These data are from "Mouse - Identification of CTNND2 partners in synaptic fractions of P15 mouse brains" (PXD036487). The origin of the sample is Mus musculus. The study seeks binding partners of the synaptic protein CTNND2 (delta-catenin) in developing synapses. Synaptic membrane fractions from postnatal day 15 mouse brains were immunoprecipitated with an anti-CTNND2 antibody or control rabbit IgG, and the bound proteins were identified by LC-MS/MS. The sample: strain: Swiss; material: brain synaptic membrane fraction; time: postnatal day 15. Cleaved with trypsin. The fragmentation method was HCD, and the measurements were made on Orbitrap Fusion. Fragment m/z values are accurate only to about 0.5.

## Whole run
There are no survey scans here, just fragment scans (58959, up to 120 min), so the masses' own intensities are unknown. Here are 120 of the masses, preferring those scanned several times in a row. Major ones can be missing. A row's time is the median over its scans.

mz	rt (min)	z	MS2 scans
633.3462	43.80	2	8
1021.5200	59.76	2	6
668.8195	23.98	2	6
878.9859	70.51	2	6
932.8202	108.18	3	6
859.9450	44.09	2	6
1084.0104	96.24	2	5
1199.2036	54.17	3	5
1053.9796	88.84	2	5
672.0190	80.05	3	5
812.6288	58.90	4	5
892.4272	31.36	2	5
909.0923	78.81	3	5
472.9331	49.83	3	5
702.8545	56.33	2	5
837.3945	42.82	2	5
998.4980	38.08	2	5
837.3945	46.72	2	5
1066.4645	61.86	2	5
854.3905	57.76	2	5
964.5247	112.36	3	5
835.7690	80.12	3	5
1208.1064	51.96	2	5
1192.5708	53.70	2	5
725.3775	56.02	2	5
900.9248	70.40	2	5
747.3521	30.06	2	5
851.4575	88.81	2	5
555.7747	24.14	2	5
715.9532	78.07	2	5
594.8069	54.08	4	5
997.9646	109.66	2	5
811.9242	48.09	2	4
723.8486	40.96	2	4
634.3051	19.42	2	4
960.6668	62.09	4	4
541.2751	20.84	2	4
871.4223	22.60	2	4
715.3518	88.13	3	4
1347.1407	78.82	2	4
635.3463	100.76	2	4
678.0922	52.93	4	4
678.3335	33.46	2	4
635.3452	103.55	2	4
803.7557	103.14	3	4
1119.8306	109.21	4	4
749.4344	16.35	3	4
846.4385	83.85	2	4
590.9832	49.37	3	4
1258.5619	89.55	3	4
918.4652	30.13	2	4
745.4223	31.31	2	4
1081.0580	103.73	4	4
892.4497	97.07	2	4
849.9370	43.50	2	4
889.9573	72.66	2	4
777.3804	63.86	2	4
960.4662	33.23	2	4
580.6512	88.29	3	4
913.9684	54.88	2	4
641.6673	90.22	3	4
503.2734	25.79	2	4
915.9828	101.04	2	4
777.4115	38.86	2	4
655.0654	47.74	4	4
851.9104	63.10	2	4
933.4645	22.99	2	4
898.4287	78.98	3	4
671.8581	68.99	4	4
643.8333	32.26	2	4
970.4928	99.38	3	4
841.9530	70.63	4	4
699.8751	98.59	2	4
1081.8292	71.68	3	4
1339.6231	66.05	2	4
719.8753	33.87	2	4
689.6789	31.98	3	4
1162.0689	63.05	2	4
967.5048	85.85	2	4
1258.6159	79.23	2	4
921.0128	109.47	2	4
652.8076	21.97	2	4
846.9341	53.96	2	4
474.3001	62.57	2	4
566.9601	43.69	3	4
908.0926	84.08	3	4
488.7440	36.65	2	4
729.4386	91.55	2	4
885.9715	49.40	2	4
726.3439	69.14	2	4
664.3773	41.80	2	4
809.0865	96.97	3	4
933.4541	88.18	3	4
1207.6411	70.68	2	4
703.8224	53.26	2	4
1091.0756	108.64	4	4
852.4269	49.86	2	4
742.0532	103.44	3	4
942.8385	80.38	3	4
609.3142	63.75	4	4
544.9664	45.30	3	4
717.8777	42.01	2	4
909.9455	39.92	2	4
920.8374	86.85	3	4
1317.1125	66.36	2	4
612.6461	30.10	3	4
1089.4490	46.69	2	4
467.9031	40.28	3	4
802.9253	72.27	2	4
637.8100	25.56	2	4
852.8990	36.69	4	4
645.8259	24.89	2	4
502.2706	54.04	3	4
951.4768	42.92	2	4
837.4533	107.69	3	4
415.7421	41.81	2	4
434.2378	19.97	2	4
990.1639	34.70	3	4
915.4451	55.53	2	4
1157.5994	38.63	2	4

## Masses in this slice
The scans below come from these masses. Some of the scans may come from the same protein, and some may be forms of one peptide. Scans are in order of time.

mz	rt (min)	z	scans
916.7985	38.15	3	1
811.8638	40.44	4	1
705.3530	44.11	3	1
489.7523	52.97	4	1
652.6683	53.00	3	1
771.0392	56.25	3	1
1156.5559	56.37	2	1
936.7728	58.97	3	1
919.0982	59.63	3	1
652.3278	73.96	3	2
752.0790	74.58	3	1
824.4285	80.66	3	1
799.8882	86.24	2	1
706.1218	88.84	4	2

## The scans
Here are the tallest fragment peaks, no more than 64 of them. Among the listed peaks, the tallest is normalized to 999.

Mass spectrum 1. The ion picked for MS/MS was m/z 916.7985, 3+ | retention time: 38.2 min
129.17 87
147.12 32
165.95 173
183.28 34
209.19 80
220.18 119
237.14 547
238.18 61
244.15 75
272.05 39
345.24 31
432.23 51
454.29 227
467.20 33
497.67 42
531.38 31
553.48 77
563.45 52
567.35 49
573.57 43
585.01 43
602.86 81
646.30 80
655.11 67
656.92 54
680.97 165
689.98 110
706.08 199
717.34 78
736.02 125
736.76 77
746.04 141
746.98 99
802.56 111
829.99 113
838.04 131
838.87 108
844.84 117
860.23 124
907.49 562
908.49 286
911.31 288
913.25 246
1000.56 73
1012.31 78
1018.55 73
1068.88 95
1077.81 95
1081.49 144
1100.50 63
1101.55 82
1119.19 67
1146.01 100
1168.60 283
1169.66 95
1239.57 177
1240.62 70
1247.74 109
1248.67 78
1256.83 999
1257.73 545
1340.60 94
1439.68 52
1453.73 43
Possible identities:
#1 VHPGTSITASVTASSLASSSPPSGHSTPK: 90%
Peak assignments:
129.17 87 y1-H2O
147.12 32 y1
165.95 173 unassigned
183.28 34 unassigned
209.19 80 a2
220.18 119 unassigned
237.14 547 b2
238.18 61 unassigned
244.15 75 y2
272.05 39 unassigned
345.24 31 y3
432.23 51 y4
454.29 227 y9^2
467.20 33 unassigned
497.67 42 y10^2
531.38 31 unassigned
553.48 77 unassigned
563.45 52 unassigned
567.35 49 unassigned
573.57 43 unassigned
585.01 43 y12^2
602.86 81 unassigned
646.30 80 b14-H2O^2
655.11 67 unassigned
656.92 54 unassigned
680.97 165 unassigned
689.98 110 b15-H2O^2
706.08 199 unassigned
717.34 78 unassigned
736.02 125 unassigned
736.76 77 unassigned
746.04 141 unassigned
746.98 99 unassigned
802.56 111 unassigned
829.99 113 unassigned
838.04 131 unassigned
838.87 108 unassigned
844.84 117 unassigned
860.23 124 unassigned
907.49 562 y9
908.49 286 y9 iso1
911.31 288 unassigned
913.25 246 unassigned
1000.56 73 unassigned
1012.31 78 unassigned
1018.55 73 b22^2
1068.88 95 unassigned
1077.81 95 unassigned
1081.49 144 y11
1100.50 63 unassigned
1101.55 82 unassigned
1119.19 67 unassigned
1146.01 100 unassigned
1168.60 283 y12
1169.66 95 y12 iso1
1239.57 177 y13
1240.62 70 y13 iso1
1247.74 109 y27-H2O^2
1248.67 78 unassigned
1256.83 999 y27^2
1257.73 545 unassigned
1340.60 94 unassigned
1439.68 52 y15
1453.73 43 unassigned

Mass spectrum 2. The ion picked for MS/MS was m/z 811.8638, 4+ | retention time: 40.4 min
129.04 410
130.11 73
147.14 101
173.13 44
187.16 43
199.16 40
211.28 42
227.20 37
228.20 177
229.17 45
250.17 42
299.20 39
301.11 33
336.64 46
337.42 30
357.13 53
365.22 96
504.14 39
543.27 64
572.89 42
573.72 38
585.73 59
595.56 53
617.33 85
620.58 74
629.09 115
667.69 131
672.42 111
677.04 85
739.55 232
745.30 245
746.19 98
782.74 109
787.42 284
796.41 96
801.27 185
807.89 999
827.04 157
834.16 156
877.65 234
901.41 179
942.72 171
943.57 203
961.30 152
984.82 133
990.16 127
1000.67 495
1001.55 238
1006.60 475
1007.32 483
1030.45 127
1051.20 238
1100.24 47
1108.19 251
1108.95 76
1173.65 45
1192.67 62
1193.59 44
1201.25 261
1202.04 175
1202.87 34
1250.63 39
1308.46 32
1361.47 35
Possible identities:
#1 VKAEDSDVGENTDMTYHLREESGSGGDAFK: 99%
Peak assignments:
129.04 410 y1-H2O
130.11 73 unassigned
147.14 101 y1
173.13 44 unassigned
187.16 43 unassigned
199.16 40 unassigned
211.28 42 unassigned
227.20 37 unassigned
228.20 177 b2
229.17 45 unassigned
250.17 42 unassigned
299.20 39 b3
301.11 33 unassigned
336.64 46 unassigned
337.42 30 unassigned
357.13 53 unassigned
365.22 96 y3
504.14 39 unassigned
543.27 64 b5
572.89 42 b11^2
573.72 38 unassigned
585.73 59 unassigned
595.56 53 unassigned
617.33 85 unassigned
620.58 74 unassigned
629.09 115 y17^3
667.69 131 unassigned
672.42 111 unassigned
677.04 85 y13^2
739.55 232 unassigned
745.30 245 b7
746.19 98 b7 iso1
782.74 109 unassigned
787.42 284 unassigned
796.41 96 unassigned
801.27 185 y22^3
807.89 999 unassigned
827.04 157 y15^2
834.16 156 y23^3
877.65 234 y16^2
901.41 179 b9
942.72 171 y17^2
943.57 203 unassigned
961.30 152 unassigned
984.82 133 unassigned
990.16 127 unassigned
1000.67 495 y18^2
1001.55 238 unassigned
1006.60 475 y28^3
1007.32 483 unassigned
1030.45 127 b10
1051.20 238 y19^2
1100.24 47 unassigned
1108.19 251 y20^2
1108.95 76 unassigned
1173.65 45 unassigned
1192.67 62 unassigned
1193.59 44 unassigned
1201.25 261 y22^2
1202.04 175 unassigned
1202.87 34 unassigned
1250.63 39 y23^2
1308.46 32 unassigned
1361.47 35 unassigned

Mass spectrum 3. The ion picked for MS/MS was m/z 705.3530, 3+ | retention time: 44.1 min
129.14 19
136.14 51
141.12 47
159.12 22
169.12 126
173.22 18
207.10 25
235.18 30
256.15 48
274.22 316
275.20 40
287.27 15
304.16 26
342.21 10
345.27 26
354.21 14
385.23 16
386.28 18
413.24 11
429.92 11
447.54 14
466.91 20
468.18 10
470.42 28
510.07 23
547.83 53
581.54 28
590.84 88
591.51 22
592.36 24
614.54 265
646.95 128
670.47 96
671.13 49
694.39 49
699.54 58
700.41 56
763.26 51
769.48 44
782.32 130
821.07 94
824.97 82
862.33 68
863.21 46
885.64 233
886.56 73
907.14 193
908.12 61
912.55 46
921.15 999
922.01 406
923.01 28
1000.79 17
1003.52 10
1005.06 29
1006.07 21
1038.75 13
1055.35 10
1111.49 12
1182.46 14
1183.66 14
Possible identities:
#1 FRPLAALYAGHRGDDEAPAS: 90%
Peak assignments:
129.14 19 unassigned
136.14 51 imm. Y
141.12 47 unassigned
159.12 22 y2-H2O
169.12 126 unassigned
173.22 18 unassigned
207.10 25 unassigned
235.18 30 unassigned
256.15 48 y3-H2O
274.22 316 y3
275.20 40 unassigned
287.27 15 unassigned
304.16 26 b2
342.21 10 unassigned
345.27 26 y4
354.21 14 unassigned
385.23 16 unassigned
386.28 18 unassigned
413.24 11 unassigned
429.92 11 unassigned
447.54 14 unassigned
466.91 20 b8^2
468.18 10 unassigned
470.42 28 unassigned
510.07 23 unassigned
547.83 53 unassigned
581.54 28 unassigned
590.84 88 unassigned
591.51 22 unassigned
592.36 24 unassigned
614.54 265 b17^3
646.95 128 b18^3
670.47 96 b19^3
671.13 49 unassigned
694.39 49 unassigned
699.54 58 p-H2O^3
700.41 56 unassigned
763.26 51 unassigned
769.48 44 b7
782.32 130 unassigned
821.07 94 b15^2
824.97 82 unassigned
862.33 68 unassigned
863.21 46 unassigned
885.64 233 b16^2
886.56 73 unassigned
907.14 193 unassigned
908.12 61 unassigned
912.55 46 unassigned
921.15 999 b17^2
922.01 406 unassigned
923.01 28 unassigned
1000.79 17 unassigned
1003.52 10 unassigned
1005.06 29 b19^2
1006.07 21 unassigned
1038.75 13 unassigned
1055.35 10 unassigned
1111.49 12 y11
1182.46 14 unassigned
1183.66 14 unassigned

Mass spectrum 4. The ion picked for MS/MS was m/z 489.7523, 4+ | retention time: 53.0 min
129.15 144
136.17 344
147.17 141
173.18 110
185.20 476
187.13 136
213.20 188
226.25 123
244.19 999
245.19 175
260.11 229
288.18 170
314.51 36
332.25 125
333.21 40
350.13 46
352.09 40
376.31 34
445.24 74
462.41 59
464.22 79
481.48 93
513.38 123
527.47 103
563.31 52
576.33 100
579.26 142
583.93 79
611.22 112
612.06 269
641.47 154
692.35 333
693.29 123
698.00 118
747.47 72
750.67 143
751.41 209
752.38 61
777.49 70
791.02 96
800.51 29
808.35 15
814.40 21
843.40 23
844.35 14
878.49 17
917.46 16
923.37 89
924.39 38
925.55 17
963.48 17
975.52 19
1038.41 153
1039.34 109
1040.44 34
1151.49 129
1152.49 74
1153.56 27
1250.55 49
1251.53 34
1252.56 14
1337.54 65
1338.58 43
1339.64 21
Possible identities:
#1 LVYSVLDGEHHFTVDPK: 99%
Peak assignments:
129.15 144 y1-H2O
136.17 344 imm. Y
147.17 141 y1
173.18 110 unassigned
185.20 476 a2
187.13 136 unassigned
213.20 188 b2
226.25 123 y2-H2O
244.19 999 y2
245.19 175 unassigned
260.11 229 unassigned
288.18 170 unassigned
314.51 36 unassigned
332.25 125 unassigned
333.21 40 unassigned
350.13 46 unassigned
352.09 40 unassigned
376.31 34 b3
445.24 74 b4-H2O
462.41 59 unassigned
464.22 79 unassigned
481.48 93 unassigned
513.38 123 unassigned
527.47 103 unassigned
563.31 52 unassigned
576.33 100 unassigned
579.26 142 unassigned
583.93 79 y10^2
611.22 112 unassigned
612.06 269 unassigned
641.47 154 y11^2
692.35 333 unassigned
693.29 123 unassigned
698.00 118 y12^2
747.47 72 y13^2
750.67 143 unassigned
751.41 209 unassigned
752.38 61 unassigned
777.49 70 unassigned
791.02 96 y14^2
800.51 29 unassigned
808.35 15 unassigned
814.40 21 unassigned
843.40 23 y7
844.35 14 y7 iso1
878.49 17 unassigned
917.46 16 unassigned
923.37 89 unassigned
924.39 38 unassigned
925.55 17 unassigned
963.48 17 unassigned
975.52 19 unassigned
1038.41 153 unassigned
1039.34 109 unassigned
1040.44 34 unassigned
1151.49 129 unassigned
1152.49 74 unassigned
1153.56 27 unassigned
1250.55 49 b11
1251.53 34 b11 iso1
1252.56 14 unassigned
1337.54 65 unassigned
1338.58 43 unassigned
1339.64 21 unassigned

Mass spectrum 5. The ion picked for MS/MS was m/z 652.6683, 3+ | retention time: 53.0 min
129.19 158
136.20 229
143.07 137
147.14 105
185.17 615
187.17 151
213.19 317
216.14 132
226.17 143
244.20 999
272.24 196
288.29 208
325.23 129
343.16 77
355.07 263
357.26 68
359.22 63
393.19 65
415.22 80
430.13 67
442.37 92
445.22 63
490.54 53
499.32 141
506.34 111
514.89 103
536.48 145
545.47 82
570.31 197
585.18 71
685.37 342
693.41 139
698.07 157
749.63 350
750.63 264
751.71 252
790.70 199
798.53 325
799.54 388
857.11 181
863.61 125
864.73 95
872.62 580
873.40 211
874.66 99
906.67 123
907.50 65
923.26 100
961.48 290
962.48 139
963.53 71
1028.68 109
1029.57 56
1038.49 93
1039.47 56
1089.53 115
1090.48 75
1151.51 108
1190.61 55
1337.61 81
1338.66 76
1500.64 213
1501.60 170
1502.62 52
Same neutral mass as scan 4, at another charge and at about the same time. The peaks in common include that scan's b2, y1, y2 and y12^2.
Possible identities:
#1 LVYSVLDGEHHFTVDPK: 99%
Peak assignments:
129.19 158 y1-H2O
136.20 229 imm. Y
143.07 137 unassigned
147.14 105 y1
185.17 615 a2
187.17 151 unassigned
213.19 317 b2
216.14 132 unassigned
226.17 143 y2-H2O
244.20 999 y2
272.24 196 unassigned
288.29 208 unassigned
325.23 129 unassigned
343.16 77 unassigned
355.07 263 unassigned
357.26 68 unassigned
359.22 63 y3
393.19 65 unassigned
415.22 80 b8-H2O^2
430.13 67 unassigned
442.37 92 unassigned
445.22 63 b4-H2O
490.54 53 unassigned
499.32 141 unassigned
506.34 111 unassigned
514.89 103 unassigned
536.48 145 unassigned
545.47 82 unassigned
570.31 197 unassigned
585.18 71 unassigned
685.37 342 unassigned
693.41 139 unassigned
698.07 157 y12^2
749.63 350 b13^2
750.63 264 unassigned
751.71 252 unassigned
790.70 199 unassigned
798.53 325 unassigned
799.54 388 b14^2
857.11 181 b15^2
863.61 125 y15-H2O^2
864.73 95 unassigned
872.62 580 y15^2
873.40 211 unassigned
874.66 99 unassigned
906.67 123 unassigned
907.50 65 unassigned
923.26 100 unassigned
961.48 290 unassigned
962.48 139 unassigned
963.53 71 unassigned
1028.68 109 unassigned
1029.57 56 unassigned
1038.49 93 unassigned
1039.47 56 unassigned
1089.53 115 unassigned
1090.48 75 unassigned
1151.51 108 unassigned
1190.61 55 unassigned
1337.61 81 unassigned
1338.66 76 unassigned
1500.64 213 unassigned
1501.60 170 unassigned
1502.62 52 unassigned

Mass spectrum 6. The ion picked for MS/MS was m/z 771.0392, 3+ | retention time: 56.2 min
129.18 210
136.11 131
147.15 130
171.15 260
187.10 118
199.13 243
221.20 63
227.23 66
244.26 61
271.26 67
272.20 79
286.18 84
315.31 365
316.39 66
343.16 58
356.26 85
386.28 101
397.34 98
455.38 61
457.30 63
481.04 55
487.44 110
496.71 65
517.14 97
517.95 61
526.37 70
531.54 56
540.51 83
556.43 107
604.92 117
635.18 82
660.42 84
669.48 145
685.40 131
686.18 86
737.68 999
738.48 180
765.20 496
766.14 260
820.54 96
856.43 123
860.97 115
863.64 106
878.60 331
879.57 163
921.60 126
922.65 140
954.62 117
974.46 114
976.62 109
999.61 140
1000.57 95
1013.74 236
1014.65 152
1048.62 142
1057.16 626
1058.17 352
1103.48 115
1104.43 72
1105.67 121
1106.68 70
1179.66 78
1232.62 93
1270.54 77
Possible identities:
#1 TPSGNVWVTHEEMENLTAPAK: 99%
Peak assignments:
129.18 210 y1-H2O
136.11 131 unassigned
147.15 130 y1
171.15 260 a2
187.10 118 unassigned
199.13 243 b2
221.20 63 unassigned
227.23 66 unassigned
244.26 61 y5^2
271.26 67 unassigned
272.20 79 unassigned
286.18 84 b3
315.31 365 y3
316.39 66 unassigned
343.16 58 b4
356.26 85 unassigned
386.28 101 y4
397.34 98 unassigned
455.38 61 unassigned
457.30 63 b5
481.04 55 unassigned
487.44 110 y5
496.71 65 unassigned
517.14 97 unassigned
517.95 61 unassigned
526.37 70 unassigned
531.54 56 b10-H2O^2
540.51 83 b10^2
556.43 107 b6
604.92 117 b11^2
635.18 82 unassigned
660.42 84 b12-H2O^2
669.48 145 b12^2
685.40 131 y12^2
686.18 86 unassigned
737.68 999 y20^3
738.48 180 unassigned
765.20 496 p-H2O^3
766.14 260 unassigned
820.54 96 unassigned
856.43 123 b15^2
860.97 115 unassigned
863.64 106 unassigned
878.60 331 y15^2
879.57 163 unassigned
921.60 126 unassigned
922.65 140 unassigned
954.62 117 b17-H2O^2
974.46 114 y9
976.62 109 unassigned
999.61 140 unassigned
1000.57 95 unassigned
1013.74 236 y18^2
1014.65 152 unassigned
1048.62 142 unassigned
1057.16 626 y19^2
1058.17 352 unassigned
1103.48 115 y10
1104.43 72 y10 iso1
1105.67 121 y20^2
1106.68 70 unassigned
1179.66 78 unassigned
1232.62 93 y11
1270.54 77 unassigned

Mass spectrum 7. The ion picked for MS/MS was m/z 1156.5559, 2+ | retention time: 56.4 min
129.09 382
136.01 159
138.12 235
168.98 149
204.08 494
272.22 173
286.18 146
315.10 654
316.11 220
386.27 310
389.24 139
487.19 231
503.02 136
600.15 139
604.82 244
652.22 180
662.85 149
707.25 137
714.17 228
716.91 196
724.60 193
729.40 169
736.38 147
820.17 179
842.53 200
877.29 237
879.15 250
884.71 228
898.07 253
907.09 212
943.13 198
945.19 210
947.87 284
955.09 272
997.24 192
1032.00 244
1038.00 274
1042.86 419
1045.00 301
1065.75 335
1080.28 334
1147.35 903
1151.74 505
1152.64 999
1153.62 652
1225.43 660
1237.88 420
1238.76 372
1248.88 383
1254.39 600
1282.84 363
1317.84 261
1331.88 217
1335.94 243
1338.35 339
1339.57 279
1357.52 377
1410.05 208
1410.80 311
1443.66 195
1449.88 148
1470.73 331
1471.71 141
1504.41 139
Possible identities:
#1 TPSGNVWVTHEEMENLTAPAK picked at isotope +1: 70%
Peak assignments:
129.09 382 y1-H2O
136.01 159 unassigned
138.12 235 unassigned
168.98 149 unassigned
204.08 494 unassigned
272.22 173 unassigned
286.18 146 b3
315.10 654 y3
316.11 220 unassigned
386.27 310 y4
389.24 139 unassigned
487.19 231 y5
503.02 136 unassigned
600.15 139 y6
604.82 244 b11^2
652.22 180 unassigned
662.85 149 unassigned
707.25 137 unassigned
714.17 228 unassigned
716.91 196 unassigned
724.60 193 unassigned
729.40 169 unassigned
736.38 147 unassigned
820.17 179 unassigned
842.53 200 unassigned
877.29 237 unassigned
879.15 250 unassigned
884.71 228 unassigned
898.07 253 unassigned
907.09 212 unassigned
943.13 198 unassigned
945.19 210 unassigned
947.87 284 unassigned
955.09 272 unassigned
997.24 192 unassigned
1032.00 244 unassigned
1038.00 274 unassigned
1042.86 419 unassigned
1045.00 301 unassigned
1065.75 335 unassigned
1080.28 334 unassigned
1147.35 903 p-H2O^2
1151.74 505 unassigned
1152.64 999 unassigned
1153.62 652 unassigned
1225.43 660 unassigned
1237.88 420 unassigned
1238.76 372 unassigned
1248.88 383 unassigned
1254.39 600 unassigned
1282.84 363 unassigned
1317.84 261 unassigned
1331.88 217 unassigned
1335.94 243 unassigned
1338.35 339 unassigned
1339.57 279 unassigned
1357.52 377 unassigned
1410.05 208 unassigned
1410.80 311 unassigned
1443.66 195 unassigned
1449.88 148 unassigned
1470.73 331 y13
1471.71 141 y13 iso1
1504.41 139 unassigned

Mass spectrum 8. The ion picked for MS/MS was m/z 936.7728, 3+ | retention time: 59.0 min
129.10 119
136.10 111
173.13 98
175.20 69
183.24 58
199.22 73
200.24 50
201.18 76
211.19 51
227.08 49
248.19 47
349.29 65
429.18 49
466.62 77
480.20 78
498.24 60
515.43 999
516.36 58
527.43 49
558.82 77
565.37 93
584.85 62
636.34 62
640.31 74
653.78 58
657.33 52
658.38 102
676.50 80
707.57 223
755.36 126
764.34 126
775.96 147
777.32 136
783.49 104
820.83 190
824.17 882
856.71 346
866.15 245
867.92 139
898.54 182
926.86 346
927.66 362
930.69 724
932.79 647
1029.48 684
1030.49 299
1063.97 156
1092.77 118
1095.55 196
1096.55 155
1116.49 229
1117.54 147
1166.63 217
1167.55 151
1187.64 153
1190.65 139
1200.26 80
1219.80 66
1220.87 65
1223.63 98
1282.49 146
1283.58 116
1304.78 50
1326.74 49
Possible identities:
#1 SLYDFGELKGGDPGGGAASPPQAASSSER: 99%
Peak assignments:
129.10 119 unassigned
136.10 111 imm. Y
173.13 98 a2
175.20 69 y1
183.24 58 unassigned
199.22 73 unassigned
200.24 50 unassigned
201.18 76 b2
211.19 51 unassigned
227.08 49 unassigned
248.19 47 unassigned
349.29 65 unassigned
429.18 49 unassigned
466.62 77 y9^2
480.20 78 unassigned
498.24 60 unassigned
515.43 999 y10^2
516.36 58 unassigned
527.43 49 b9^2
558.82 77 y11^2
565.37 93 y5
584.85 62 unassigned
636.34 62 y6
640.31 74 unassigned
653.78 58 unassigned
657.33 52 unassigned
658.38 102 y14^2
676.50 80 unassigned
707.57 223 unassigned
755.36 126 unassigned
764.34 126 y17^2
775.96 147 b16^2
777.32 136 unassigned
783.49 104 unassigned
820.83 190 unassigned
824.17 882 unassigned
856.71 346 unassigned
866.15 245 unassigned
867.92 139 unassigned
898.54 182 unassigned
926.86 346 unassigned
927.66 362 unassigned
930.69 724 unassigned
932.79 647 unassigned
1029.48 684 y10
1030.49 299 y10 iso1
1063.97 156 y23^2
1092.77 118 unassigned
1095.55 196 unassigned
1096.55 155 unassigned
1116.49 229 y11
1117.54 147 y11 iso1
1166.63 217 unassigned
1167.55 151 unassigned
1187.64 153 y12
1190.65 139 unassigned
1200.26 80 unassigned
1219.80 66 unassigned
1220.87 65 unassigned
1223.63 98 unassigned
1282.49 146 b12
1283.58 116 b12 iso1
1304.78 50 y27^2
1326.74 49 unassigned

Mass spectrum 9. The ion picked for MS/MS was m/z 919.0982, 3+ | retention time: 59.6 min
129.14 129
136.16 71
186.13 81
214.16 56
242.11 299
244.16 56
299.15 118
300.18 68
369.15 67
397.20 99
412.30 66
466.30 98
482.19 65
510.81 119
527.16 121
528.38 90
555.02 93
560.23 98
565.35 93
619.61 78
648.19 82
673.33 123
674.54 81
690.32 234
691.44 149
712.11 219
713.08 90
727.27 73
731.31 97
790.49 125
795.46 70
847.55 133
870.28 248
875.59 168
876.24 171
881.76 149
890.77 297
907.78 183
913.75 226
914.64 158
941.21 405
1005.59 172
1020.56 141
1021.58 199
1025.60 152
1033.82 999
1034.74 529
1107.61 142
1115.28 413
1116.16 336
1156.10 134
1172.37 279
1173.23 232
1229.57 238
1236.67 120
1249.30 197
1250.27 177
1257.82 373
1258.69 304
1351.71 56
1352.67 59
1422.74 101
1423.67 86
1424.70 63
Possible identities:
#1 [Acetyl]-AQGNNYGQTSNGVADESPNMLVYRK: 99%
Peak assignments:
129.14 129 y1-H2O
136.16 71 imm. Y
186.13 81 unassigned
214.16 56 a2
242.11 299 b2
244.16 56 unassigned
299.15 118 b3
300.18 68 unassigned
369.15 67 unassigned
397.20 99 unassigned
412.30 66 unassigned
466.30 98 y3
482.19 65 unassigned
510.81 119 y8^2
527.16 121 b5
528.38 90 unassigned
555.02 93 unassigned
560.23 98 unassigned
565.35 93 y4
619.61 78 unassigned
648.19 82 unassigned
673.33 123 b6-NH3
674.54 81 unassigned
690.32 234 b6
691.44 149 unassigned
712.11 219 y12^2
713.08 90 unassigned
727.27 73 unassigned
731.31 97 unassigned
790.49 125 unassigned
795.46 70 unassigned
847.55 133 unassigned
870.28 248 unassigned
875.59 168 b8 or y24-H2O^3
876.24 171 unassigned
881.76 149 y24^3 or y16-H2O^2
890.77 297 y16^2
907.78 183 unassigned
913.75 226 unassigned
914.64 158 unassigned
941.21 405 y17^2
1005.59 172 unassigned
1020.56 141 y8
1021.58 199 unassigned
1025.60 152 unassigned
1033.82 999 y19^2
1034.74 529 unassigned
1107.61 142 y9
1115.28 413 y20^2
1116.16 336 unassigned
1156.10 134 unassigned
1172.37 279 y21^2
1173.23 232 unassigned
1229.57 238 y22^2
1236.67 120 y10
1249.30 197 unassigned
1250.27 177 unassigned
1257.82 373 y23^2
1258.69 304 unassigned
1351.71 56 y11
1352.67 59 y11 iso1
1422.74 101 y12
1423.67 86 y12 iso1
1424.70 63 unassigned

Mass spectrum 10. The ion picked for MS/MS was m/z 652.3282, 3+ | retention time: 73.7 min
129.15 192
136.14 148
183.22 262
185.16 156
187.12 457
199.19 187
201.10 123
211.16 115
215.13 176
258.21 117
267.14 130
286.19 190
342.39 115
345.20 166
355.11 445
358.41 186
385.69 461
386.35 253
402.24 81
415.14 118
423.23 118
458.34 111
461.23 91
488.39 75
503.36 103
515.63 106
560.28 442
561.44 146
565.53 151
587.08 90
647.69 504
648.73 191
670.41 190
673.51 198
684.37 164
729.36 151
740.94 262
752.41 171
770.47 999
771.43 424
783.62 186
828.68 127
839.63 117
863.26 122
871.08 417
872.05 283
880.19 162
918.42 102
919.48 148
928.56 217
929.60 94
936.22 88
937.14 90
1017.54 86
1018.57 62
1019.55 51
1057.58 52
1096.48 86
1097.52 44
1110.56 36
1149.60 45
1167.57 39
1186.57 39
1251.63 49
Possible identities:
#1 MYQFSIQESAPIGTAVGR: 99%
Peak assignments:
129.15 192 unassigned
136.14 148 imm. Y
183.22 262 unassigned
185.16 156 unassigned
187.12 457 unassigned
199.19 187 unassigned
201.10 123 unassigned
211.16 115 unassigned
215.13 176 y2-NH3
258.21 117 unassigned
267.14 130 a2
286.19 190 unassigned
342.39 115 unassigned
345.20 166 unassigned
355.11 445 unassigned
358.41 186 unassigned
385.69 461 y8^2 or b6^2
386.35 253 unassigned
402.24 81 y4
415.14 118 unassigned
423.23 118 b3
458.34 111 unassigned
461.23 91 unassigned
488.39 75 unassigned
503.36 103 y5
515.63 106 unassigned
560.28 442 y6
561.44 146 y6 iso1
565.53 151 unassigned
587.08 90 unassigned
647.69 504 unassigned
648.73 191 unassigned
670.41 190 unassigned
673.51 198 y7
684.37 164 unassigned
729.36 151 unassigned
740.94 262 unassigned
752.41 171 b6-H2O or y8-H2O
770.47 999 y8 or b6
771.43 424 unassigned
783.62 186 unassigned
828.68 127 unassigned
839.63 117 unassigned
863.26 122 unassigned
871.08 417 unassigned
872.05 283 unassigned
880.19 162 unassigned
918.42 102 unassigned
919.48 148 unassigned
928.56 217 y10
929.60 94 y10 iso1
936.22 88 unassigned
937.14 90 unassigned
1017.54 86 unassigned
1018.57 62 unassigned
1019.55 51 unassigned
1057.58 52 y11
1096.48 86 b9-H2O
1097.52 44 unassigned
1110.56 36 unassigned
1149.60 45 unassigned
1167.57 39 unassigned
1186.57 39 unassigned
1251.63 49 unassigned

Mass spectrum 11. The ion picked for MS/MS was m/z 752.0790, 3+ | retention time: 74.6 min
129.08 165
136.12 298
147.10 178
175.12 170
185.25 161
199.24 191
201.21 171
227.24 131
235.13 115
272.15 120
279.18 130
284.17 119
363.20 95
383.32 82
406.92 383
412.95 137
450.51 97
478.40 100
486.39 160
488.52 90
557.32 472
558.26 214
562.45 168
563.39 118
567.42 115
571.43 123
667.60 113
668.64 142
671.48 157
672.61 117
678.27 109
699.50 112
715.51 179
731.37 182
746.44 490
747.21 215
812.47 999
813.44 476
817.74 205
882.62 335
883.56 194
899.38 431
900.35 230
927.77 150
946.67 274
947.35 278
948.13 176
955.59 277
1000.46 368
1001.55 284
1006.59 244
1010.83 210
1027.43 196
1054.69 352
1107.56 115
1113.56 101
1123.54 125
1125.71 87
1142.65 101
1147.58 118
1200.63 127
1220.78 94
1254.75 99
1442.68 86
Possible identities:
#1 LRLAIQEMVSLTSPSAPPTSR: 99%
Peak assignments:
129.08 165 unassigned
136.12 298 unassigned
147.10 178 unassigned
175.12 170 y1
185.25 161 unassigned
199.24 191 unassigned
201.21 171 unassigned
227.24 131 unassigned
235.13 115 unassigned
272.15 120 unassigned
279.18 130 y5^2
284.17 119 b5^2
363.20 95 y3
383.32 82 b3
406.92 383 y8^2
412.95 137 b7^2
450.51 97 y9^2
478.40 100 b8^2
486.39 160 unassigned
488.52 90 unassigned
557.32 472 y5
558.26 214 y5 iso1
562.45 168 b10-H2O^2
563.39 118 unassigned
567.42 115 b5
571.43 123 b10^2
667.60 113 unassigned
668.64 142 unassigned
671.48 157 unassigned
672.61 117 unassigned
678.27 109 unassigned
699.50 112 unassigned
715.51 179 y7
731.37 182 unassigned
746.44 490 p-H2O^3
747.21 215 unassigned
812.47 999 y8
813.44 476 y8 iso1
817.74 205 unassigned
882.62 335 unassigned
883.56 194 unassigned
899.38 431 y9
900.35 230 y9 iso1
927.77 150 unassigned
946.67 274 b18^2
947.35 278 unassigned
948.13 176 unassigned
955.59 277 b8
1000.46 368 y10
1001.55 284 y10 iso1
1006.59 244 unassigned
1010.83 210 unassigned
1027.43 196 unassigned
1054.69 352 b9
1107.56 115 unassigned
1113.56 101 y11
1123.54 125 unassigned
1125.71 87 unassigned
1142.65 101 unassigned
1147.58 118 unassigned
1200.63 127 y12
1220.78 94 unassigned
1254.75 99 b11
1442.68 86 b13

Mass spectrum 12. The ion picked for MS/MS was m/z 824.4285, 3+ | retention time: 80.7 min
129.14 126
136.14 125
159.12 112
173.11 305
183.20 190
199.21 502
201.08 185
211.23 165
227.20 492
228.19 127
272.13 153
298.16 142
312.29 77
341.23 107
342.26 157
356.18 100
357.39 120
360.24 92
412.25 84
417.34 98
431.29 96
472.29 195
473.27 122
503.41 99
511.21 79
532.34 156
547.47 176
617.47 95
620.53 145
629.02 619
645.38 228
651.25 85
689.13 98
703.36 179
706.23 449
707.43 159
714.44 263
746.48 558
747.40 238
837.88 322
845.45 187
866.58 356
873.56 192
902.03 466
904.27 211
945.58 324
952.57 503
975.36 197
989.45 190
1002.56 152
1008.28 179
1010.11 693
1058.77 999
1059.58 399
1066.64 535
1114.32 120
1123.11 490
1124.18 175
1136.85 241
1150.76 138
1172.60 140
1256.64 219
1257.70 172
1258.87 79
Possible identities:
#1 LLEPESEFIIKVQDINDSEPR: 99%
Peak assignments:
129.14 126 unassigned
136.14 125 unassigned
159.12 112 unassigned
173.11 305 unassigned
183.20 190 unassigned
199.21 502 a2
201.08 185 unassigned
211.23 165 unassigned
227.20 492 b2
228.19 127 unassigned
272.13 153 y2
298.16 142 unassigned
312.29 77 unassigned
341.23 107 unassigned
342.26 157 unassigned
356.18 100 b3
357.39 120 unassigned
360.24 92 unassigned
412.25 84 unassigned
417.34 98 unassigned
431.29 96 unassigned
472.29 195 y12^3
473.27 122 unassigned
503.41 99 unassigned
511.21 79 unassigned
532.34 156 unassigned
547.47 176 unassigned
617.47 95 unassigned
620.53 145 unassigned
629.02 619 unassigned
645.38 228 unassigned
651.25 85 unassigned
689.13 98 unassigned
703.36 179 unassigned
706.23 449 y18^3
707.43 159 unassigned
714.44 263 unassigned
746.48 558 unassigned
747.40 238 unassigned
837.88 322 y14^2
845.45 187 unassigned
866.58 356 unassigned
873.56 192 unassigned
902.03 466 y15^2
904.27 211 unassigned
945.58 324 y8 or b8
952.57 503 unassigned
975.36 197 unassigned
989.45 190 unassigned
1002.56 152 unassigned
1008.28 179 unassigned
1010.11 693 y17^2
1058.77 999 y18^2 or b9
1059.58 399 unassigned
1066.64 535 unassigned
1114.32 120 y19-H2O^2
1123.11 490 y19^2
1124.18 175 unassigned
1136.85 241 unassigned
1150.76 138 unassigned
1172.60 140 y10
1256.64 219 unassigned
1257.70 172 unassigned
1258.87 79 unassigned

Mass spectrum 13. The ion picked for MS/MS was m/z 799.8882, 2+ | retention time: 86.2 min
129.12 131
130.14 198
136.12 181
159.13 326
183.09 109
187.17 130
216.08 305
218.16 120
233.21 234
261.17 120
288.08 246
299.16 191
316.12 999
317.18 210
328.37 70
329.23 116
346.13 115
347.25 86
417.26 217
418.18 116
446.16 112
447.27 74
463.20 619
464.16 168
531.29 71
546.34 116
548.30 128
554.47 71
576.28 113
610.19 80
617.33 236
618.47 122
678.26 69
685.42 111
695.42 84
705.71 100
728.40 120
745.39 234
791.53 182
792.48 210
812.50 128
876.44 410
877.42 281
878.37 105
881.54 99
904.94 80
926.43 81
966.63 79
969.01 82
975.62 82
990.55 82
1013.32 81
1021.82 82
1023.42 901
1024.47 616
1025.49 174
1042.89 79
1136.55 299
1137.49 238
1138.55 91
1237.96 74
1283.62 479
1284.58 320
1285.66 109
Possible identities:
#1 WEFIFMQAEAQAK: 99%
Peak assignments:
129.12 131 y1-H2O
130.14 198 y1-NH3
136.12 181 unassigned
159.13 326 unassigned
183.09 109 unassigned
187.17 130 unassigned
216.08 305 unassigned
218.16 120 y2
233.21 234 unassigned
261.17 120 unassigned
288.08 246 a2
299.16 191 unassigned
316.12 999 b2
317.18 210 unassigned
328.37 70 y3-H2O
329.23 116 y3-NH3
346.13 115 y3
347.25 86 unassigned
417.26 217 y4
418.18 116 unassigned
446.16 112 unassigned
447.27 74 unassigned
463.20 619 b3
464.16 168 b3 iso1
531.29 71 unassigned
546.34 116 y5
548.30 128 a4
554.47 71 unassigned
576.28 113 b4
610.19 80 unassigned
617.33 236 y6
618.47 122 y6 iso1
678.26 69 unassigned
685.42 111 unassigned
695.42 84 a5
705.71 100 unassigned
728.40 120 y7-NH3
745.39 234 y7
791.53 182 unassigned
792.48 210 unassigned
812.50 128 unassigned
876.44 410 y8
877.42 281 y8 iso1
878.37 105 unassigned
881.54 99 unassigned
904.94 80 unassigned
926.43 81 unassigned
966.63 79 unassigned
969.01 82 unassigned
975.62 82 unassigned
990.55 82 unassigned
1013.32 81 unassigned
1021.82 82 unassigned
1023.42 901 y9
1024.47 616 y9 iso1
1025.49 174 unassigned
1042.89 79 unassigned
1136.55 299 y10
1137.49 238 y10 iso1
1138.55 91 unassigned
1237.96 74 unassigned
1283.62 479 y11
1284.58 320 y11 iso1
1285.66 109 unassigned

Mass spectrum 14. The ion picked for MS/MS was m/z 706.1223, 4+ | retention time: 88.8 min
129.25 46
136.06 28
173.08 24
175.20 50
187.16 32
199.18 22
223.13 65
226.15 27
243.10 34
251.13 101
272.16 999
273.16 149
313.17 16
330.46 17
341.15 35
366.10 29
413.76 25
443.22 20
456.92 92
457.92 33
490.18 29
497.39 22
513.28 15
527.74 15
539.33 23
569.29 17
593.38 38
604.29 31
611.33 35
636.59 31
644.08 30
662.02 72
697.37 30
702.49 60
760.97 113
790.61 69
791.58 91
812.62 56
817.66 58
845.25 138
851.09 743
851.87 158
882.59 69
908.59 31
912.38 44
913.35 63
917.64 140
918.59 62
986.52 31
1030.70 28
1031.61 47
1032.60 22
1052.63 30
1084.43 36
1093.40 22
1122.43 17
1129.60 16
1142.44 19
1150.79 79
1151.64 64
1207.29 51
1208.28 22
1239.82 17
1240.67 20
Possible identities:
#1 HLDFESQQVHTVVLEALNKFVDPR: 99%
Peak assignments:
129.25 46 unassigned
136.06 28 unassigned
173.08 24 unassigned
175.20 50 y1
187.16 32 unassigned
199.18 22 unassigned
223.13 65 a2
226.15 27 unassigned
243.10 34 unassigned
251.13 101 b2
272.16 999 y2
273.16 149 unassigned
313.17 16 unassigned
330.46 17 unassigned
341.15 35 unassigned
366.10 29 b3
413.76 25 unassigned
443.22 20 unassigned
456.92 92 unassigned
457.92 33 unassigned
490.18 29 unassigned
497.39 22 unassigned
513.28 15 b4
527.74 15 unassigned
539.33 23 unassigned
569.29 17 unassigned
593.38 38 unassigned
604.29 31 unassigned
611.33 35 b10^2
636.59 31 unassigned
644.08 30 unassigned
662.02 72 unassigned
697.37 30 unassigned
702.49 60 unassigned
760.97 113 b13^2
790.61 69 unassigned
791.58 91 unassigned
812.62 56 unassigned
817.66 58 b14^2
845.25 138 b22-NH3^3 or b22-H2O^3
851.09 743 b22^3
851.87 158 unassigned
882.59 69 unassigned
908.59 31 unassigned
912.38 44 unassigned
913.35 63 unassigned
917.64 140 b16^2
918.59 62 unassigned
986.52 31 unassigned
1030.70 28 unassigned
1031.61 47 unassigned
1032.60 22 unassigned
1052.63 30 unassigned
1084.43 36 b9
1093.40 22 unassigned
1122.43 17 unassigned
1129.60 16 unassigned
1142.44 19 unassigned
1150.79 79 unassigned
1151.64 64 unassigned
1207.29 51 unassigned
1208.28 22 unassigned
1239.82 17 unassigned
1240.67 20 unassigned

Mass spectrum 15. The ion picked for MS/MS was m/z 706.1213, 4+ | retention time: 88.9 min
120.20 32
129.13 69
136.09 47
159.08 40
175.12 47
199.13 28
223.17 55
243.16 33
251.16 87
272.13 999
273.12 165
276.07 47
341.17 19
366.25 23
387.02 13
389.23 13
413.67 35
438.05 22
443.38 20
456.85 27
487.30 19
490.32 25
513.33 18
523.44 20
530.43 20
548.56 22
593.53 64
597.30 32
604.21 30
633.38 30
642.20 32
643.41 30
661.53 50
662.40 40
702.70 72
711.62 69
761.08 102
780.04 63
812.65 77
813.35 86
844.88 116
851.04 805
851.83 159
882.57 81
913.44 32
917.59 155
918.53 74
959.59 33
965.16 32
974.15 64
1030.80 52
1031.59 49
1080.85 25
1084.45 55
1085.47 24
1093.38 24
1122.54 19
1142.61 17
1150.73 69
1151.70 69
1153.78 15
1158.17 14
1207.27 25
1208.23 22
The same precursor as scan 14 and at about the same time. The peaks in common include that scan's b2, b3, b9, b13^2, b16^2, b22^3, y1 and y2.
Possible identities:
#1 HLDFESQQVHTVVLEALNKFVDPR: 99%
Peak assignments:
120.20 32 imm. F
129.13 69 unassigned
136.09 47 unassigned
159.08 40 unassigned
175.12 47 y1
199.13 28 unassigned
223.17 55 a2
243.16 33 unassigned
251.16 87 b2
272.13 999 y2
273.12 165 unassigned
276.07 47 unassigned
341.17 19 unassigned
366.25 23 b3
387.02 13 unassigned
389.23 13 unassigned
413.67 35 unassigned
438.05 22 unassigned
443.38 20 unassigned
456.85 27 unassigned
487.30 19 unassigned
490.32 25 unassigned
513.33 18 unassigned
523.44 20 unassigned
530.43 20 y9^2
548.56 22 unassigned
593.53 64 unassigned
597.30 32 unassigned
604.21 30 unassigned
633.38 30 y5
642.20 32 b5
643.41 30 unassigned
661.53 50 unassigned
662.40 40 unassigned
702.70 72 unassigned
711.62 69 unassigned
761.08 102 b13^2
780.04 63 unassigned
812.65 77 unassigned
813.35 86 unassigned
844.88 116 b22-H2O^3
851.04 805 b22^3
851.83 159 unassigned
882.57 81 unassigned
913.44 32 unassigned
917.59 155 b16^2
918.53 74 unassigned
959.59 33 unassigned
965.16 32 unassigned
974.15 64 unassigned
1030.80 52 unassigned
1031.59 49 unassigned
1080.85 25 unassigned
1084.45 55 b9
1085.47 24 b9 iso1
1093.38 24 unassigned
1122.54 19 unassigned
1142.61 17 unassigned
1150.73 69 unassigned
1151.70 69 unassigned
1153.78 15 unassigned
1158.17 14 unassigned
1207.27 25 unassigned
1208.23 22 unassigned

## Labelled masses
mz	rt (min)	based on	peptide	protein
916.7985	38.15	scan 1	VHPGTSITASVTASSLASSSPPSGHSTPK	Ppfia2
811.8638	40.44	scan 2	VKAEDSDVGENTDMTYHLREESGSGGDAFK	Cdh22
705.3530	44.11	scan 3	FRPLAALYAGHRGDDEAPAS	Cdh22
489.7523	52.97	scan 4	LVYSVLDGEHHFTVDPK	Cdh22
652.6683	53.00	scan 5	LVYSVLDGEHHFTVDPK	Cdh22
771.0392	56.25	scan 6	TPSGNVWVTHEEMENLTAPAK	Ppfia2
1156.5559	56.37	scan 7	TPSGNVWVTHEEMENLTAPAK picked at isotope +1 (uncertain)	Ppfia2, if the peptide is right
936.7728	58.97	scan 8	SLYDFGELKGGDPGGGAASPPQAASSSER	Cdh22
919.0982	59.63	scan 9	[Acetyl]-AQGNNYGQTSNGVADESPNMLVYRK	Rgs7
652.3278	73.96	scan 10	MYQFSIQESAPIGTAVGR	Cdh22
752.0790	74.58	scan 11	LRLAIQEMVSLTSPSAPPTSR	Ppfia2
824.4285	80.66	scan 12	LLEPESEFIIKVQDINDSEPR	Cdh22
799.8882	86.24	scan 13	WEFIFMQAEAQAK	Rgs7
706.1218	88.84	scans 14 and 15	HLDFESQQVHTVVLEALNKFVDPR	Cdh22

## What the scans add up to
- Scans 1, 6 and 11: 3 peptides of Liprin-alpha-2 (Ppfia2, Q8BSS9). These scans cover residues 698-726 and 954-995 of its 1257 residues. Scan 7 may belong here too.
- Scans 2, 3, 4, 5, 8, 10, 12, 14 and 15: 7 peptides of Cadherin-22 (Cdh22, Q9WTP5). These scans cover residues 144-164, 203-219, 278-325, 342-365, 687-715 and 794-813 of its 813 residues.
- Scans 9 and 13: 2 peptides of Regulator of G-protein signaling 7 (Rgs7, O54829). These scans cover residues 2-26 and 164-176 of its 469 residues.